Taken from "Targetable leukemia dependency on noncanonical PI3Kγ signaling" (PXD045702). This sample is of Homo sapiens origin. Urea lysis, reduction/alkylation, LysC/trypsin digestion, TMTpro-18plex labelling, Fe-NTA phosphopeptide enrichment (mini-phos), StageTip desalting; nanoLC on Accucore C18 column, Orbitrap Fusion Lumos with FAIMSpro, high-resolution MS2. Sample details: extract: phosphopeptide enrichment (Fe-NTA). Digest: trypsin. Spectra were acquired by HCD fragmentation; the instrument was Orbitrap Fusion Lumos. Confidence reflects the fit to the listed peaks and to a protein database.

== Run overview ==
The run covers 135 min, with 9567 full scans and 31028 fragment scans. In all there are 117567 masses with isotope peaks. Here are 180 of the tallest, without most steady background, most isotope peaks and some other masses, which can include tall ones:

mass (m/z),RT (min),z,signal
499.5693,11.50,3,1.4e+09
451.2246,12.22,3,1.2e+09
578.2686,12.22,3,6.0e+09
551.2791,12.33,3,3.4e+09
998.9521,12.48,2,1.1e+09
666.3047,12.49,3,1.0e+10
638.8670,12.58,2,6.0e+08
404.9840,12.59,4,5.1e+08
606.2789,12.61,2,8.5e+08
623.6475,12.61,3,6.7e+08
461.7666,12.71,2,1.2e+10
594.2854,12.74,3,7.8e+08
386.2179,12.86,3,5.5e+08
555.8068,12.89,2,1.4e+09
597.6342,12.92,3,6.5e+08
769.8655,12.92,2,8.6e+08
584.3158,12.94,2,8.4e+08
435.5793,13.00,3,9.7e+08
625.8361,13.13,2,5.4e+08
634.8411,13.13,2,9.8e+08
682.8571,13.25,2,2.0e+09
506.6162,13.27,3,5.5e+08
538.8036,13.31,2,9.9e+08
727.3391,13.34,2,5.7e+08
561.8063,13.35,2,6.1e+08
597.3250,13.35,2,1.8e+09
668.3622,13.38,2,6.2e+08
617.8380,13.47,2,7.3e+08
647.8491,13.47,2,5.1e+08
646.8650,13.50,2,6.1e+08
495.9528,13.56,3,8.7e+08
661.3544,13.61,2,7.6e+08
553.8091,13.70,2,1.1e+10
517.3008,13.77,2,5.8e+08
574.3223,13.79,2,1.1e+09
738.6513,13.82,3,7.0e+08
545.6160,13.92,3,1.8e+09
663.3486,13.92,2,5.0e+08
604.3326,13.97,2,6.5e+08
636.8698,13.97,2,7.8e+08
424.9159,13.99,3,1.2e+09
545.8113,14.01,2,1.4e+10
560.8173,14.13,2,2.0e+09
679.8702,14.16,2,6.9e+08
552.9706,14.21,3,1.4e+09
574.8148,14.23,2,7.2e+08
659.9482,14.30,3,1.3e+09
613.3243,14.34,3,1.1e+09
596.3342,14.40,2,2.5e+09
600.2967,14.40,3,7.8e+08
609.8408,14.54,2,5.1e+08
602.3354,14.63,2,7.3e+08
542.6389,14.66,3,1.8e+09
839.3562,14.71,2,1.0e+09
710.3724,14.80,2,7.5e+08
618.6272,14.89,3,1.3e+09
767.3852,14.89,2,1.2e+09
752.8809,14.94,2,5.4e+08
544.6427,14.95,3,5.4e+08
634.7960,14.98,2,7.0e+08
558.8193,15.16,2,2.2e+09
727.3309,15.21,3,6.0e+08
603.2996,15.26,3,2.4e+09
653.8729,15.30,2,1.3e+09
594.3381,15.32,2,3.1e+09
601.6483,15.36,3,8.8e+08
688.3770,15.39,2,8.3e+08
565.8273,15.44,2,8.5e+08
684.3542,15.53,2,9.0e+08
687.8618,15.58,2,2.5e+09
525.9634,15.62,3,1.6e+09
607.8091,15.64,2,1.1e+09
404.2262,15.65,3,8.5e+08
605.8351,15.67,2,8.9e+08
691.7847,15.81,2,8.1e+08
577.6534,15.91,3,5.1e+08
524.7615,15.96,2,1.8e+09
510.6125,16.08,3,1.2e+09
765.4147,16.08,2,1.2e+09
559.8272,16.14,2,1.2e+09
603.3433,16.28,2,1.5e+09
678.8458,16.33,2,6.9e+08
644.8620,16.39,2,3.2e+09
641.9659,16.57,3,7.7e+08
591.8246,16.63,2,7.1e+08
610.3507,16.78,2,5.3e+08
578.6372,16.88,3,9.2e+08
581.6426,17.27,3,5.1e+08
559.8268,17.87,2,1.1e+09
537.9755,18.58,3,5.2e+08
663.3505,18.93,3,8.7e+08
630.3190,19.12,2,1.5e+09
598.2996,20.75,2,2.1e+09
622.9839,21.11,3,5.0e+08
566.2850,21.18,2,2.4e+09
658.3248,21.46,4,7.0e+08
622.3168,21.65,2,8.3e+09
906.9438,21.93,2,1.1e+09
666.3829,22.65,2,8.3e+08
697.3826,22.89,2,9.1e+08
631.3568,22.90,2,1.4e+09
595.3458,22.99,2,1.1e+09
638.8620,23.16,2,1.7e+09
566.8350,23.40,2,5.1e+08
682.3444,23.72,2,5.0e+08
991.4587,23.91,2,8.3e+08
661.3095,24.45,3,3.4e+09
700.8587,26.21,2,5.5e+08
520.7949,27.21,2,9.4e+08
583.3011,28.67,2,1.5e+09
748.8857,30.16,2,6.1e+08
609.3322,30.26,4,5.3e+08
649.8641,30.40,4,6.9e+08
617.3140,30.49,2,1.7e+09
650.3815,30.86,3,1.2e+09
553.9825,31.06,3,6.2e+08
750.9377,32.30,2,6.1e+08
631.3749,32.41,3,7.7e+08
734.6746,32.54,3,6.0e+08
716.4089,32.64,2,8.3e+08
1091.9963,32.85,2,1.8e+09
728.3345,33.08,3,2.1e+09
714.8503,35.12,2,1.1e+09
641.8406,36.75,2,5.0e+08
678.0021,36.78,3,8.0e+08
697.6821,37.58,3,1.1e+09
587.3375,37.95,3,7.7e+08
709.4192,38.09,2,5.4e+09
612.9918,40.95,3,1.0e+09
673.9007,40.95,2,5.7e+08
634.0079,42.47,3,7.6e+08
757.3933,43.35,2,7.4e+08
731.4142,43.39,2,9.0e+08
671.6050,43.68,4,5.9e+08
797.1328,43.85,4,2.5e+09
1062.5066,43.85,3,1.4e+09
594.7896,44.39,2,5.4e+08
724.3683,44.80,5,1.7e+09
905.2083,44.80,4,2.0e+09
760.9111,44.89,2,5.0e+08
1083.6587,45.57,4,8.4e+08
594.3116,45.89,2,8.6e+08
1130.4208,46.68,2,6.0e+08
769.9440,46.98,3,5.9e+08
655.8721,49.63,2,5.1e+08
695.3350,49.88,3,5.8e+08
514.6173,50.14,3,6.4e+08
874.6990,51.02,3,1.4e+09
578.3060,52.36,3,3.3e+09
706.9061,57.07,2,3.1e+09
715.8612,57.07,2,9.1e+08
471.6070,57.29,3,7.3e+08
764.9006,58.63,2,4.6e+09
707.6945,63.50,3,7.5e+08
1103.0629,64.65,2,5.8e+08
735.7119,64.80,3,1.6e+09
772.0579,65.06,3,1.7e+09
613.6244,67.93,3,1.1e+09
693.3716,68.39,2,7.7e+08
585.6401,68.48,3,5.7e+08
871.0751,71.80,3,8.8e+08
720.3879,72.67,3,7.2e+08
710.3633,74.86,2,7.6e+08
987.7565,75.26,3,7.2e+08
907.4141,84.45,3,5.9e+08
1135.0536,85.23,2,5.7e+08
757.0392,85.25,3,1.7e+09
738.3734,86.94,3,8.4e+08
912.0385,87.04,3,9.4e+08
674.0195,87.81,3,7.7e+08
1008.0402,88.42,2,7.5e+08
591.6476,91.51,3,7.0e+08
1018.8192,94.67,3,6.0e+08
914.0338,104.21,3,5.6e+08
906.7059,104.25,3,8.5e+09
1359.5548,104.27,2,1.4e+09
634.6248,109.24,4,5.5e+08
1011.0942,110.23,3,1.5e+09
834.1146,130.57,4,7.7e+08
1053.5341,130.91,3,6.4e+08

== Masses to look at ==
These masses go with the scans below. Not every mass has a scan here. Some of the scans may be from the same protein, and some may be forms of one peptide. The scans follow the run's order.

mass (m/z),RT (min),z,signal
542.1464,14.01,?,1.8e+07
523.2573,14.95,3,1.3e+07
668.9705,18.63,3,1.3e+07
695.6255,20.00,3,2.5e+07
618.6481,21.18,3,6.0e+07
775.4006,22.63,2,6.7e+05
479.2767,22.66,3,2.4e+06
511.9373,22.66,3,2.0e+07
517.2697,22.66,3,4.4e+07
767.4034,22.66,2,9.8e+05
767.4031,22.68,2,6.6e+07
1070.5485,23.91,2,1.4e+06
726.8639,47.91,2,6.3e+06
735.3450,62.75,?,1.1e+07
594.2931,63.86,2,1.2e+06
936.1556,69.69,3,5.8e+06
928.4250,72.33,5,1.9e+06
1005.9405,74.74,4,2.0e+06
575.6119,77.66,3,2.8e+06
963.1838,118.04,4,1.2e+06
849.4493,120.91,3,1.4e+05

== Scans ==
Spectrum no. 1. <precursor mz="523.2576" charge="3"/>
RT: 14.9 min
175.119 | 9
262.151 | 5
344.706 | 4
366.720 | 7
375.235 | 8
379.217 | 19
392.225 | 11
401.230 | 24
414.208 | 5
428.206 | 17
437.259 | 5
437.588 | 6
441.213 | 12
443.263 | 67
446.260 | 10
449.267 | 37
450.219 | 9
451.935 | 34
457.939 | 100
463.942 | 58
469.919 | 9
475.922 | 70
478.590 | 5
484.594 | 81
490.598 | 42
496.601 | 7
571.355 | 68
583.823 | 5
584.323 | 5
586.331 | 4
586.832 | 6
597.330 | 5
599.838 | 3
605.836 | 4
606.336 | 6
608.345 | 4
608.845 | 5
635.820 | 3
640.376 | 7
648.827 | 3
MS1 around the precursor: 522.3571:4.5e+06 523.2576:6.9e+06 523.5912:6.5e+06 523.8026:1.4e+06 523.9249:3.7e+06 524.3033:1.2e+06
Fragment matches: y1+ = 175.119, y2+ = 262.151, y3+ = 375.235, y5+ = 571.355, y6-H3PO4+ = 640.376, b4-H3PO4++ = 366.720, b5-H3PO4++ = 450.219, precursor-H3PO4+++ = 490.598
Best hit: (tmtpro)-T(ph)TSRS(ph)PVLSR (confidence 50%) / (tmtpro)-TTS(ph)RS(ph)PVLSR (confidence 25%) / (tmtpro)-TT(ph)SRS(ph)PVLSR (confidence 20%)
Same sequence; the site is what is uncertain.
From: Mitogen-activated protein kinase kinase kinase kinase 4 (MAP4K4, O95819)

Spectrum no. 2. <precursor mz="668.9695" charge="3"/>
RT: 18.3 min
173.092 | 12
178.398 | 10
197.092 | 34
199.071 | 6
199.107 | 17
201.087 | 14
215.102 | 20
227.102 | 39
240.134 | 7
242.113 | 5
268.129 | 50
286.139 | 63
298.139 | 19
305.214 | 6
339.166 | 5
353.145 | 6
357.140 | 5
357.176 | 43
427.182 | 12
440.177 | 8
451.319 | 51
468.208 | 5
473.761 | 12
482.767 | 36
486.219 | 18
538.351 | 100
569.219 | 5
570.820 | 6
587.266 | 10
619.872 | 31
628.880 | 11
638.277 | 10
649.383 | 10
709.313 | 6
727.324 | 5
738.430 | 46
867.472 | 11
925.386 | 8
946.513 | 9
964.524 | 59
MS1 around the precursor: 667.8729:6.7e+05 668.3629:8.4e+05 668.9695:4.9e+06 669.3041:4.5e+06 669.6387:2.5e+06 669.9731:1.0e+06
Fragment matches: y1+ = 451.319, y2+ = 538.351, y4+ = 738.430, y5+ = 867.472, y6+ = 964.524, y6++ = 482.767, b2+ = 215.102, b3+ = 286.139, b4+ = 357.176, b5+ = 486.219, b6+ = 587.266, y3-H2O+ = 649.383, y6-H2O+ = 946.513, y6-H2O++ = 473.761, b2-H2O+ = 197.092, b3-H2O+ = 268.129, b4-H2O+ = 339.166, b5-H2O+ = 468.208, b8-H3PO4+ = 727.324, int TA = 173.092, int EP-CO = 199.107, int AE = 201.087, int EP = 227.102, int PEA = 298.139, int EPEA = 427.182, whole tag = 305.214
Best hit: (ac)-ATAAETS(ph)ASEPEAESK(tmtpro) (confidence 65%) / (ac)-ATAAETSAS(ph)EPEAESK(tmtpro) (confidence 30%)
Same sequence; the site is what is uncertain.
From: Spliceosome associated factor 3, U4/U6 recycling protein (SART3, Q15020)

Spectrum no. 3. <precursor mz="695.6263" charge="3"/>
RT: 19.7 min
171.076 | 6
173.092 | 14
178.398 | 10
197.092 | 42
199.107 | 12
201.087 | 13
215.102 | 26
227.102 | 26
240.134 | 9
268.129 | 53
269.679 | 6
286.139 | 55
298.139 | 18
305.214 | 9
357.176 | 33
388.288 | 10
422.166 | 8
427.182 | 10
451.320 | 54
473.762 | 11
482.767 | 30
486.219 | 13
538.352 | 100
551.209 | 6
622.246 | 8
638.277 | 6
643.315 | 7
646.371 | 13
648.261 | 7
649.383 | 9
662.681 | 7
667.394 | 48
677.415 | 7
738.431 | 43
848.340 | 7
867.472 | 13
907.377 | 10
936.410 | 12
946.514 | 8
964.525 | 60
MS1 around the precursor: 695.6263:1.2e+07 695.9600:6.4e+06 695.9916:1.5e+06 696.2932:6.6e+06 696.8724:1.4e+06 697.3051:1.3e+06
Fragment matches: y1+ = 451.320, y2+ = 538.352, y2++ = 269.679, y3+ = 667.394, y4+ = 738.431, y5+ = 867.472, y6+ = 964.525, y6++ = 482.767, b2+ = 215.102, b3+ = 286.139, b4+ = 357.176, b5+ = 486.219, y3-H2O+ = 649.383, y6-H2O+ = 946.514, y6-H2O++ = 473.762, b2-H2O+ = 197.092, b3-H2O+ = 268.129, int TA = 173.092, int EP-CO = 199.107, int AE = 201.087, int EP = 227.102, int PEA = 298.139, int EPEA = 427.182, whole tag = 305.214
Best hit: (ac)-ATAAETS(ph)AS(ph)EPEAESK(tmtpro) (confidence 55%) / (ac)-ATAAET(ph)SAS(ph)EPEAESK(tmtpro) (confidence 25%) / (ac)-ATAAET(ph)S(ph)ASEPEAESK(tmtpro) (confidence 20%)
Same sequence; the site is what is uncertain.
From: Spliceosome associated factor 3, U4/U6 recycling protein (SART3, Q15020)

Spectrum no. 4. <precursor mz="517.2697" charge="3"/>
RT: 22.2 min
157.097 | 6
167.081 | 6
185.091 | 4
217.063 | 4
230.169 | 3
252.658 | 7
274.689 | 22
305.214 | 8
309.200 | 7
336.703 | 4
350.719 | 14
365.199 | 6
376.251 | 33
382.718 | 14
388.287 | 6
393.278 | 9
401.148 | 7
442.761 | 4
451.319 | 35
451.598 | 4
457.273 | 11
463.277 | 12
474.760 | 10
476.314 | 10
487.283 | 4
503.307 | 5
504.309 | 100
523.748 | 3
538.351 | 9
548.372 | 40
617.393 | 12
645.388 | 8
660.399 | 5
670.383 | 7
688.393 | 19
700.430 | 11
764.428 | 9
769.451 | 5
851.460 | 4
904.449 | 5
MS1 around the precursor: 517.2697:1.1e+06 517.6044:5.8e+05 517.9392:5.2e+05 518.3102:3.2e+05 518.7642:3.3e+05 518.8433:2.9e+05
Fragment matches: y1+ = 451.319, y2+ = 548.372, y2++ = 274.689, y6++ = 523.748, b1+ = 376.251, b2+ = 504.309, b4+ = 688.393, y3-H3PO4+ = 617.393, y3-H3PO4++ = 309.200, y4-H3PO4+ = 764.428, y4-H3PO4++ = 382.718, y5-H3PO4+ = 851.460, y6-H3PO4++ = 474.760, b2-NH3+ = 487.283, b4-H2O+ = 670.383, b6-H3PO4+ = 904.449, a2+ = 476.314, a4+ = 660.399, int PS-CO = 157.097, int PS-H2O = 167.081, int PS = 185.091, whole tag = 305.214
Best hit: (tmtpro)-AQPSM(ox)S(ph)PK(tmtpro) (confidence 99%)
From: Cytoplasmic 60S subunit biogenesis factor ZNF622 (ZNF622, Q969S3)

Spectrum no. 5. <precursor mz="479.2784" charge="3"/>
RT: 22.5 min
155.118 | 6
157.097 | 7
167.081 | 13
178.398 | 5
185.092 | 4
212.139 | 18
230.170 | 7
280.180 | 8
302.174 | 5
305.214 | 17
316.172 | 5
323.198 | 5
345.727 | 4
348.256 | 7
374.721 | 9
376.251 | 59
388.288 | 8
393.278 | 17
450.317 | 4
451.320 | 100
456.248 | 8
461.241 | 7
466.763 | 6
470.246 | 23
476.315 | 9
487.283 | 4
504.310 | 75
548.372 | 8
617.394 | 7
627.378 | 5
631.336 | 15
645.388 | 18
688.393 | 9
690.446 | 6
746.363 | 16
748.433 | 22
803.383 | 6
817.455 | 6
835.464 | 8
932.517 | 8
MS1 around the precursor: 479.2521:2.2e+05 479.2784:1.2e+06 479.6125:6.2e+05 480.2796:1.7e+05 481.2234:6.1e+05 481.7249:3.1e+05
Against scan 4, this peptide measures about 113.97 Da lighter. Shared peaks include that scan's b1+, b2+, b4+, y1+ and y2+. Moved by the same mass, divided by the ion's charge: scan 4's y6++ to 466.763.
Fragment matches: y1+ = 451.320, y2+ = 548.372, y3+ = 617.394, y4+ = 748.433, y4++ = 374.721, y5+ = 835.464, y6+ = 932.517, y6++ = 466.763, b1+ = 376.251, b2+ = 504.310, b4+ = 688.393, y5-H2O+ = 817.455, b2-NH3+ = 487.283, a1+ = 348.256, a2+ = 476.315, int PS-CO = 157.097, int S(-h2o)P = 167.081, int PS = 185.092, whole tag = 305.214
Best hit: (tmtpro)-AQPSMS(-h2o)PK(tmtpro) (confidence 90%)
From: Cytoplasmic 60S subunit biogenesis factor ZNF622 (ZNF622, Q969S3)

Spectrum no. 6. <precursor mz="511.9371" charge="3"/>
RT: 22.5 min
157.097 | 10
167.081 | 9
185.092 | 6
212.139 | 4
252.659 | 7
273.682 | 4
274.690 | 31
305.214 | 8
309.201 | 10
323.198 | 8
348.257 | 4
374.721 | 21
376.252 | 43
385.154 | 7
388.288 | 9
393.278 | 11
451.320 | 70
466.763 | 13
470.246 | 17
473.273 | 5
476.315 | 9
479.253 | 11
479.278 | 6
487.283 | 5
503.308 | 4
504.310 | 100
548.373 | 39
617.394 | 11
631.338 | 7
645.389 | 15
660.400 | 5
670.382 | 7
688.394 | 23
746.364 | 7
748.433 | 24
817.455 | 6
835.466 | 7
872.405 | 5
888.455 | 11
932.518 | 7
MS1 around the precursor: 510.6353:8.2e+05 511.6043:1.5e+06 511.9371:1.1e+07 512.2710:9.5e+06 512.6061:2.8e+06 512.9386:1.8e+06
Against scan 4, this peptide measures about 16.00 Da lighter. Recurring here: that scan's b1+, b2+, b4+, y1+, y2+ and y2++.
Fragment matches: y1+ = 451.320, y2+ = 548.373, y2++ = 274.690, b1+ = 376.252, b2+ = 504.310, b4+ = 688.394, y3-H3PO4+ = 617.394, y3-H3PO4++ = 309.201, y4-H3PO4+ = 748.433, y4-H3PO4++ = 374.721, y5-H3PO4+ = 835.466, y6-H3PO4+ = 932.518, y6-H3PO4++ = 466.763, b2-NH3+ = 487.283, b4-H2O+ = 670.382, b6-H3PO4+ = 888.455, a1+ = 348.257, a2+ = 476.315, a4+ = 660.400, precursor-H3PO4+++ = 479.278, int PS-CO = 157.097, int PS-H2O = 167.081, int PS = 185.092, whole tag = 305.214
Best hit: (tmtpro)-AQPSMS(ph)PK(tmtpro) (confidence 99%)
From: Cytoplasmic 60S subunit biogenesis factor ZNF622 (ZNF622, Q969S3)

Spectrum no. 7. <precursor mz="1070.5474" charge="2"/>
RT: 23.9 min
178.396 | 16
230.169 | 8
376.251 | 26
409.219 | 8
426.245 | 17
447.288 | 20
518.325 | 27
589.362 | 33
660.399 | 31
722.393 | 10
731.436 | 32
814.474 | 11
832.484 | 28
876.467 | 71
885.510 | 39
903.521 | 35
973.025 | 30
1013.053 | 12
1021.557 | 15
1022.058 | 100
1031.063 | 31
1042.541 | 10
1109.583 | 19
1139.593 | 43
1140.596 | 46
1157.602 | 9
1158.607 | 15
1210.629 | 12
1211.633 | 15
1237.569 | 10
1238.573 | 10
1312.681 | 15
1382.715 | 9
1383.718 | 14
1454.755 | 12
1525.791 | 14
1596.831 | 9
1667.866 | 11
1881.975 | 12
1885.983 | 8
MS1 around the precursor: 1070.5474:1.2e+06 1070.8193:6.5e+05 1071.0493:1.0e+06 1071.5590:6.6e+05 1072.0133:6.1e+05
Fragment matches: y4+ = 426.245, y7+ = 722.393, y9+ = 876.467, y12+ = 1237.569, b1+ = 376.251, b2+ = 447.288, b3+ = 518.325, b4+ = 589.362, b5+ = 660.399, b6+ = 731.436, b7+ = 832.484, b8+ = 903.521, y4-NH3+ = 409.219, y11-H3PO4+ = 1042.541, y12-H3PO4+ = 1139.593, y13-H3PO4+ = 1210.629, y15-H3PO4+ = 1382.715, b7-H2O+ = 814.474, b8-H2O+ = 885.510, precursor-H3PO4++ = 1021.557, y12-H3PO4+ M+1 = 1140.596, y13-H3PO4+ M+1 = 1211.633, y12+ M+1 = 1238.573, y15-H3PO4+ M+1 = 1383.718
Best hit: (tmtpro)-AAAAAATAPPS(ph)PGPAQPGPR (confidence 99%)
From: Sterile alpha motif domain-containing protein 1 (SAMD1, Q6SPF0)

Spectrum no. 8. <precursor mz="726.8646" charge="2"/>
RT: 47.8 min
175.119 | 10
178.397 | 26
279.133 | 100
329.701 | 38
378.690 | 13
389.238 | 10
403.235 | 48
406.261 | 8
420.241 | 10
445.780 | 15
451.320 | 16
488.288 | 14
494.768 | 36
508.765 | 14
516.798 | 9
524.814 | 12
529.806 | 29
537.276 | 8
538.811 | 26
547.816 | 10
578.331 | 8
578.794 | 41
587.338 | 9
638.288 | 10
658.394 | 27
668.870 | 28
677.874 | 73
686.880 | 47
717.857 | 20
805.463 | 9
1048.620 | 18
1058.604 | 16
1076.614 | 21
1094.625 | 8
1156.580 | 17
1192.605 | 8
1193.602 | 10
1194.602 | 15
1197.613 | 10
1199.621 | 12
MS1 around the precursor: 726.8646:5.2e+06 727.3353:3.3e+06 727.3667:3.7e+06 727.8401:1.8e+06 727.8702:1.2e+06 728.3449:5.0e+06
Fragment matches: y2+ = 279.133, b5++ = 508.765, b6++ = 537.276, b3-H3PO4+ = 658.394, b4-H3PO4+ = 805.463, b4-H3PO4++ = 403.235, b6-H3PO4++ = 488.288, b7-H3PO4+ = 1076.614, b7-H2O+ = 1156.580, b7-H3PO4++ = 538.811, b7-H2O++ = 578.794, b8-H3PO4++ = 587.338, precursor-H3PO4++ = 677.874, precursor-H2O++ = 717.857
Best hit: (tmtpro)-RNT(ph)FIGTPY (confidence 99%)
From: Mitogen-activated protein kinase kinase kinase kinase 4 (MAP4K4, O95819) (or a close relative)

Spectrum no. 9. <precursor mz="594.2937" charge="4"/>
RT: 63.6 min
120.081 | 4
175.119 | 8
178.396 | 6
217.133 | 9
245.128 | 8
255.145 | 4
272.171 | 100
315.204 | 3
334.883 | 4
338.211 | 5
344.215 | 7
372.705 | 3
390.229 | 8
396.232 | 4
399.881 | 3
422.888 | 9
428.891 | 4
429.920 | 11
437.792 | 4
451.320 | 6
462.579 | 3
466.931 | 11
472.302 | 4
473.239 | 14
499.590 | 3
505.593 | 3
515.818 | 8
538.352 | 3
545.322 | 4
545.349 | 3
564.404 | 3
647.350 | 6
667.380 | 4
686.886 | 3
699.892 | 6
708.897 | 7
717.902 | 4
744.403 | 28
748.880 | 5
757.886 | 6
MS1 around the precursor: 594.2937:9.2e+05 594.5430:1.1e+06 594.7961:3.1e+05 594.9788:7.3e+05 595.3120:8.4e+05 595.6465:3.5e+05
Fragment matches: y1+ = 175.119, y2+ = 272.171, y5+ = 647.350, y6+ = 744.403, y6++ = 372.705, b2++ = 437.792, y2-NH3+ = 255.145, b3-H3PO4++ = 472.302, b4-H3PO4++ = 515.818, int PF-CO = 217.133, int PF = 245.128, int PFID = 473.239, Imm-F = 120.081
Best hit: (tmtpro)-HK(tmtpro)S(ph)SSSFT(ph)PFIDPR (confidence 35%) / (tmtpro)-HK(tmtpro)S(ph)SSS(ph)FTPFIDPR (confidence 20%) / (tmtpro)-HK(tmtpro)S(ph)SS(ph)SFTPFIDPR (confidence 15%) / (tmtpro)-HK(tmtpro)SS(ph)SSFT(ph)PFIDPR (confidence 10%)
Same sequence; the site is what is uncertain.
From: Mitogen-activated protein kinase kinase kinase kinase 4 (MAP4K4, O95819)

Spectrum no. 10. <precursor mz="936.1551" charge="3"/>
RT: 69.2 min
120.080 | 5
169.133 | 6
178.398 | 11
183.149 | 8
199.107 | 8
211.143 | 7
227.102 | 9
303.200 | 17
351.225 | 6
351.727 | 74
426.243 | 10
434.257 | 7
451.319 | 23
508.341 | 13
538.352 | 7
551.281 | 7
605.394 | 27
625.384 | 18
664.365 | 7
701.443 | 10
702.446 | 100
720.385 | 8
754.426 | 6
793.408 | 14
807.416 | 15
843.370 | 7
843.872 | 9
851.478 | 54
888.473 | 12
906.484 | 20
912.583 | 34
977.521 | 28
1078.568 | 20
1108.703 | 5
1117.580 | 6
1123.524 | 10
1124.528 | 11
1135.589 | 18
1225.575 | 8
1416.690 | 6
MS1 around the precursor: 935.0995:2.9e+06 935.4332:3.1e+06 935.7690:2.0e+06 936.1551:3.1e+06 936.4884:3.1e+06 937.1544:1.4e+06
Fragment matches: y1+ = 451.319, y2+ = 508.341, y3+ = 605.394, y3++ = 303.200, y4+ = 702.446, y4++ = 351.727, y6+ = 912.583, y8+ = 1108.703, b1+ = 434.257, b5+ = 720.385, b6+ = 807.416, b7+ = 906.484, b8+ = 977.521, b9+ = 1078.568, b10+ = 1135.589, b7-H2O+ = 888.473, b10-H2O+ = 1117.580, b13-H3PO4+ = 1416.690, int PL-CO = 183.149, int PL = 211.143
Best hit: (tmtpro)-EGGTASVATGPDS(ph)PSPVPLPPGK(tmtpro) (confidence 60%) / (tmtpro)-EGGTASVATGPDSPS(ph)PVPLPPGK(tmtpro) (confidence 40%)
Same sequence; the site is what is uncertain.
From: Sterile alpha motif domain-containing protein 1 (SAMD1, Q6SPF0)

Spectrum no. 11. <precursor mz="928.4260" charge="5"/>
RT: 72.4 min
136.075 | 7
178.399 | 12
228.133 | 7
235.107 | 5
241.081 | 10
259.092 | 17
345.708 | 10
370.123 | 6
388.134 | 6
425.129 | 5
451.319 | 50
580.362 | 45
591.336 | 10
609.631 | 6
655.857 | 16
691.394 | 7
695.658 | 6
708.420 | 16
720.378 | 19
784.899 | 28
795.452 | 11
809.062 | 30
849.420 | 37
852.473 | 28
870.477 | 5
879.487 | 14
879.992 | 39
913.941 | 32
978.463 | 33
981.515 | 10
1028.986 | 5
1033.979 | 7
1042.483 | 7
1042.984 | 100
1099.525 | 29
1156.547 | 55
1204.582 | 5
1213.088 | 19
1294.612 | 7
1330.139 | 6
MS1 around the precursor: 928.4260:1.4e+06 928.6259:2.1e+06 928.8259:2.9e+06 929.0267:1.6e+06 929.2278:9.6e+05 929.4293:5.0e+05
Fragment matches: y1+ = 451.319, y2+ = 580.362, y3+ = 708.420, y4+ = 795.452, y5+ = 852.473, y6+ = 981.515, b5++ = 591.336, b6++ = 655.857, b7++ = 720.378, b8++ = 784.899, b9++ = 849.420, b10++ = 913.941, b11++ = 978.463, b12++ = 1042.984, b13++ = 1099.525, b14++ = 1156.547, b15++ = 1213.088, b16++ = 1294.612, b17++ = 1330.139, y3-NH3+ = 691.394, y3-H2O++ = 345.708, b12-H2O++ = 1033.979, b15-NH3++ = 1204.582, int IN = 228.133, int YA = 235.107, int EE-H2O = 241.081, int EE = 259.092, int EEE-H2O = 370.123, int EEE = 388.134, Imm-Y = 136.075
Best hit: (tmtpro)-GEK(tmtpro)EEEEEEEEEINIYAVTEEES(ph)DEEGSQEK(tmtpro) (confidence 70%) / (tmtpro)-GEK(tmtpro)EEEEEEEEEINIYAVT(ph)EEESDEEGSQEK(tmtpro) (confidence 20%) / (tmtpro)-GEK(tmtpro)EEEEEEEEEINIY(ph)AVTEEESDEEGSQEK(tmtpro) (confidence 5%)
Same sequence; the site is what is uncertain.
From: Pre-mRNA-splicing factor ISY1 homolog (ISY1, Q9ULR0)

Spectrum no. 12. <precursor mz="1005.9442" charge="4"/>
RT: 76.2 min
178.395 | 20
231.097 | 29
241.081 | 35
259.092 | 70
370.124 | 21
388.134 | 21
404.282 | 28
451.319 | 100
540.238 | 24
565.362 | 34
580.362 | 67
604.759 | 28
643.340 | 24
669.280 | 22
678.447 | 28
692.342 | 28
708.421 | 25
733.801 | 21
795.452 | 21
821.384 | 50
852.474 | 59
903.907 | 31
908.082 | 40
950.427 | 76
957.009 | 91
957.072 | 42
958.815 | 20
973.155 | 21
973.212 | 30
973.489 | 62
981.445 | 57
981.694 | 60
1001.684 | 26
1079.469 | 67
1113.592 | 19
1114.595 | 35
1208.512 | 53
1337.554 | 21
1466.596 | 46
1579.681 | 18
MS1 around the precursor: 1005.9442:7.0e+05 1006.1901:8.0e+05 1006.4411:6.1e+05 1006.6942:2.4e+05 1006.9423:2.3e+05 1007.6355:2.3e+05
Fragment matches: y1+ = 451.319, y2+ = 580.362, y3+ = 708.421, y4+ = 795.452, y5+ = 852.474, b3+ = 692.342, b4+ = 821.384, b5+ = 950.427, b6+ = 1079.469, b7+ = 1208.512, b8+ = 1337.554, b9+ = 1466.596, b10+ = 1579.681, int TE = 231.097, int EE-H2O = 241.081, int EE = 259.092, int EEE-H2O = 370.124, int EEE = 388.134
Best hit: (tmtpro)-EEEEEEEEEINIYAVTEEES(ph)DEEGSQEK(tmtpro) picked at isotope +1 (confidence 60%) / (tmtpro)-EEEEEEEEEINIYAVT(ph)EEESDEEGSQEK(tmtpro) picked at isotope +1 (confidence 25%)
Same sequence; the site is what is uncertain.
From: Pre-mRNA-splicing factor ISY1 homolog (ISY1, Q9ULR0)

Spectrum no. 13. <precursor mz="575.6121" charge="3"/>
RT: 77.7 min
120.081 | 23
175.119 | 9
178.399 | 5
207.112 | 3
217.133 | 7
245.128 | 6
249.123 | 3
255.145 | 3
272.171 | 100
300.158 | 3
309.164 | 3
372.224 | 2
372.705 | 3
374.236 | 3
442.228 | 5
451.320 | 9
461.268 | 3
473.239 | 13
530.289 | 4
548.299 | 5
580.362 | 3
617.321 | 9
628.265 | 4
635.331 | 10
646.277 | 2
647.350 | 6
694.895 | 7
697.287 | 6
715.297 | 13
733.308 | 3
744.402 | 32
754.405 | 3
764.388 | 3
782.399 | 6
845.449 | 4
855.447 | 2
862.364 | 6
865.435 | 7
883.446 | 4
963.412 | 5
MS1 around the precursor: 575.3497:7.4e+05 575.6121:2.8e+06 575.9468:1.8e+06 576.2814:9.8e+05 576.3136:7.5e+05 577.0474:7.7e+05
Fragment matches: y1+ = 175.119, y2+ = 272.171, y5+ = 647.350, y6+ = 744.402, y6++ = 372.705, y7+ = 845.449, b3+ = 646.277, b4+ = 733.308, y2-NH3+ = 255.145, b2-H3PO4+ = 461.268, b3-H3PO4+ = 548.299, b3-H2O+ = 628.265, b4-H3PO4+ = 635.331, b4-H2O+ = 715.297, b5-H3PO4+ = 782.399, b5-H2O+ = 862.364, b6-H3PO4+ = 883.446, b6-H2O+ = 963.412, int PF-CO = 217.133, int PF = 245.128, int FT = 249.123, int PFID = 473.239, Imm-F = 120.081
Best hit: (tmtpro)-S(ph)SSSFTPFIDPR (confidence 80%) / (tmtpro)-SS(ph)SSFTPFIDPR (confidence 15%)
Same sequence; the site is what is uncertain.
From: Mitogen-activated protein kinase kinase kinase kinase 4 (MAP4K4, O95819)

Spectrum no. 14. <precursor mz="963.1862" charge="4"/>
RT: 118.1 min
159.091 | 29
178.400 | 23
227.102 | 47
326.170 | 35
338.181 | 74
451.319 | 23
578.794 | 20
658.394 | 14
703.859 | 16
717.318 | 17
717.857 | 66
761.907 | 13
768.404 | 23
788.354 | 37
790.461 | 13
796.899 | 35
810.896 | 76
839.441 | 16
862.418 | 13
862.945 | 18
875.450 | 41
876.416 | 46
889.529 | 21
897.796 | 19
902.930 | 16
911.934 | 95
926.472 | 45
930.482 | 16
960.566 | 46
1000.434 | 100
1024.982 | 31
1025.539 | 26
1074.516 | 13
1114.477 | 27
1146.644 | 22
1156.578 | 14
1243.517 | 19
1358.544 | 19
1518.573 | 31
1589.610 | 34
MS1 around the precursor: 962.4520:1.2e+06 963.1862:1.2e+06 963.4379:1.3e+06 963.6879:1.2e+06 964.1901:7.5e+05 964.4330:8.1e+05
Fragment matches: y2+ = 338.181, y5+ = 717.318, y6+ = 788.354, y8+ = 1000.434, y9+ = 1114.477, y10+ = 1243.517, y11+ = 1358.544, y12+ = 1518.573, y13+ = 1589.610, b9++ = 717.857, b10++ = 810.896, b11++ = 876.416, b12++ = 911.934, b14++ = 1024.982, b15++ = 1074.516, b3-H2O+ = 658.394, b7-H2O+ = 1156.578, b7-H2O++ = 578.794, b10-H3PO4++ = 761.907, b12-H3PO4++ = 862.945, b12-H2O++ = 902.930, int PE = 227.102, int PEV = 326.170, Imm-W = 159.091
Best hit: (tmtpro)-RNTFIGT(ph)PYWMAPEVIAC(cam)DENPDATYDYR (confidence 75%) / (tmtpro)-RNT(ph)FIGTPYWMAPEVIAC(cam)DENPDATYDYR (confidence 25%)
Same sequence; the site is what is uncertain.
From: Mitogen-activated protein kinase kinase kinase kinase 4 (MAP4K4, O95819) (or a close relative)

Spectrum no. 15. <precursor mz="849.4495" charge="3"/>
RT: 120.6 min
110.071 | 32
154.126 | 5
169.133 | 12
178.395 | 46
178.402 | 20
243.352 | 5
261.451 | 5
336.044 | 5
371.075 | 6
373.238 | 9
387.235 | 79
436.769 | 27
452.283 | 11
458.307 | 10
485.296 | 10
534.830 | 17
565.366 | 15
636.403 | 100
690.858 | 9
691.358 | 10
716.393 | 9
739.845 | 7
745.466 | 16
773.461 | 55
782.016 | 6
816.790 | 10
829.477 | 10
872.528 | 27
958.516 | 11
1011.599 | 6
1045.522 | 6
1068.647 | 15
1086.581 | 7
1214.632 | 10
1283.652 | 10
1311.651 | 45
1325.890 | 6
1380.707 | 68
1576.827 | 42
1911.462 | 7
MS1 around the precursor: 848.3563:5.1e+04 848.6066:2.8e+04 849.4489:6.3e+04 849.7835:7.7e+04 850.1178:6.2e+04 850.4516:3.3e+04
Fragment matches: y4+ = 458.307, y6+ = 716.393, y7+ = 829.477, y8+ = 958.516, y9+ = 1086.581, y10+ = 1214.632, y12++ = 739.845, b1+ = 452.283, b2+ = 565.366, b3+ = 636.403, b4+ = 773.461, b4++ = 387.235, b5+ = 872.528, b5++ = 436.769, b6++ = 485.296, b7+ = 1068.647, b7++ = 534.830, y11-H3PO4+ = 1283.652, y12-H3PO4+ = 1380.707, y12-H3PO4++ = 690.858, y14-H3PO4+ = 1576.827, a4+ = 745.466, precursor-H3PO4+++ = 816.790, Imm-H = 110.071, y12-H3PO4++ M+1 = 691.358
Best hit: (tmtpro)-FIAHVPVPS(ph)QQEIEEALVR (confidence 99%)
From: Pre-mRNA-splicing factor ISY1 homolog (ISY1, Q9ULR0)

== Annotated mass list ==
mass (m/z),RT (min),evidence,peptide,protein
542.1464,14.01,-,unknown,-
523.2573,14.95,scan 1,(tmtpro)-T(ph)TSRS(ph)PVLSR (site uncertain),MAP4K4
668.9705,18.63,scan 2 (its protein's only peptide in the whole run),(ac)-ATAAETS(ph)ASEPEAESK(tmtpro) (site uncertain),SART3 (rests on one peptide)
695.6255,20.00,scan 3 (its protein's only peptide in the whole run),(ac)-ATAAETS(ph)AS(ph)EPEAESK(tmtpro) (site uncertain),SART3 (rests on one peptide)
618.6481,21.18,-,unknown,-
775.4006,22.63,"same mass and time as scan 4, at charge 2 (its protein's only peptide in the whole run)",(tmtpro)-AQPSM(ox)S(ph)PK(tmtpro),ZNF622 (rests on one peptide)
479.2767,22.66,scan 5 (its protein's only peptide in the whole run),(tmtpro)-AQPSMS(-h2o)PK(tmtpro),ZNF622 (rests on one peptide)
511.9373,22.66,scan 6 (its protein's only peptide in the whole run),(tmtpro)-AQPSMS(ph)PK(tmtpro),ZNF622 (rests on one peptide)
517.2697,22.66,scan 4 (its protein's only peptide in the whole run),(tmtpro)-AQPSM(ox)S(ph)PK(tmtpro),ZNF622 (rests on one peptide)
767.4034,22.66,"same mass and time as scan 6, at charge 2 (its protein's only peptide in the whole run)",(tmtpro)-AQPSMS(ph)PK(tmtpro),ZNF622 (rests on one peptide)
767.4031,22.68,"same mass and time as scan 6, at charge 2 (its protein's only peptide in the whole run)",(tmtpro)-AQPSMS(ph)PK(tmtpro),ZNF622 (rests on one peptide)
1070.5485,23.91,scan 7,(tmtpro)-AAAAAATAPPS(ph)PGPAQPGPR,SAMD1
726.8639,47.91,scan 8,(tmtpro)-RNT(ph)FIGTPY,MAP4K4 (or a close relative)
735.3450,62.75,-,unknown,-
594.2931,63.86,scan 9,(tmtpro)-HK(tmtpro)S(ph)SSSFT(ph)PFIDPR (site uncertain),MAP4K4
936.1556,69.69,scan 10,(tmtpro)-EGGTASVATGPDS(ph)PSPVPLPPGK(tmtpro) (site uncertain),SAMD1
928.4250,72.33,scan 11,(tmtpro)-GEK(tmtpro)EEEEEEEEEINIYAVTEEES(ph)DEEGSQEK(tmtpro) (site uncertain),ISY1
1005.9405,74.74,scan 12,(tmtpro)-EEEEEEEEEINIYAVTEEES(ph)DEEGSQEK(tmtpro) picked at isotope +1 (site uncertain),ISY1
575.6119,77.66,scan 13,(tmtpro)-S(ph)SSSFTPFIDPR (site uncertain),MAP4K4
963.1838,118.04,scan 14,(tmtpro)-RNTFIGT(ph)PYWMAPEVIAC(cam)DENPDATYDYR (site uncertain),MAP4K4 (or a close relative)
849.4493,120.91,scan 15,(tmtpro)-FIAHVPVPS(ph)QQEIEEALVR,ISY1

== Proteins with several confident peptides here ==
- Scans 1, 8, 9, 13 and 14: 5 peptides of Mitogen-activated protein kinase kinase kinase kinase 4 (MAP4K4, O95819). These scans cover residues 185-213, 627-636 and 850-863 of its 1239 residues. 2 of the peptides could also come from a close relative.
- Scans 7 and 10: 2 peptides of Sterile alpha motif domain-containing protein 1 (SAMD1, Q6SPF0). These scans cover residues 151-170 and 413-435 of its 538 residues.
- Scans 11, 12 and 15: 3 peptides of Pre-mRNA-splicing factor ISY1 homolog (ISY1, Q9ULR0). These scans cover residues 200-230 and 239-257 of its 285 residues.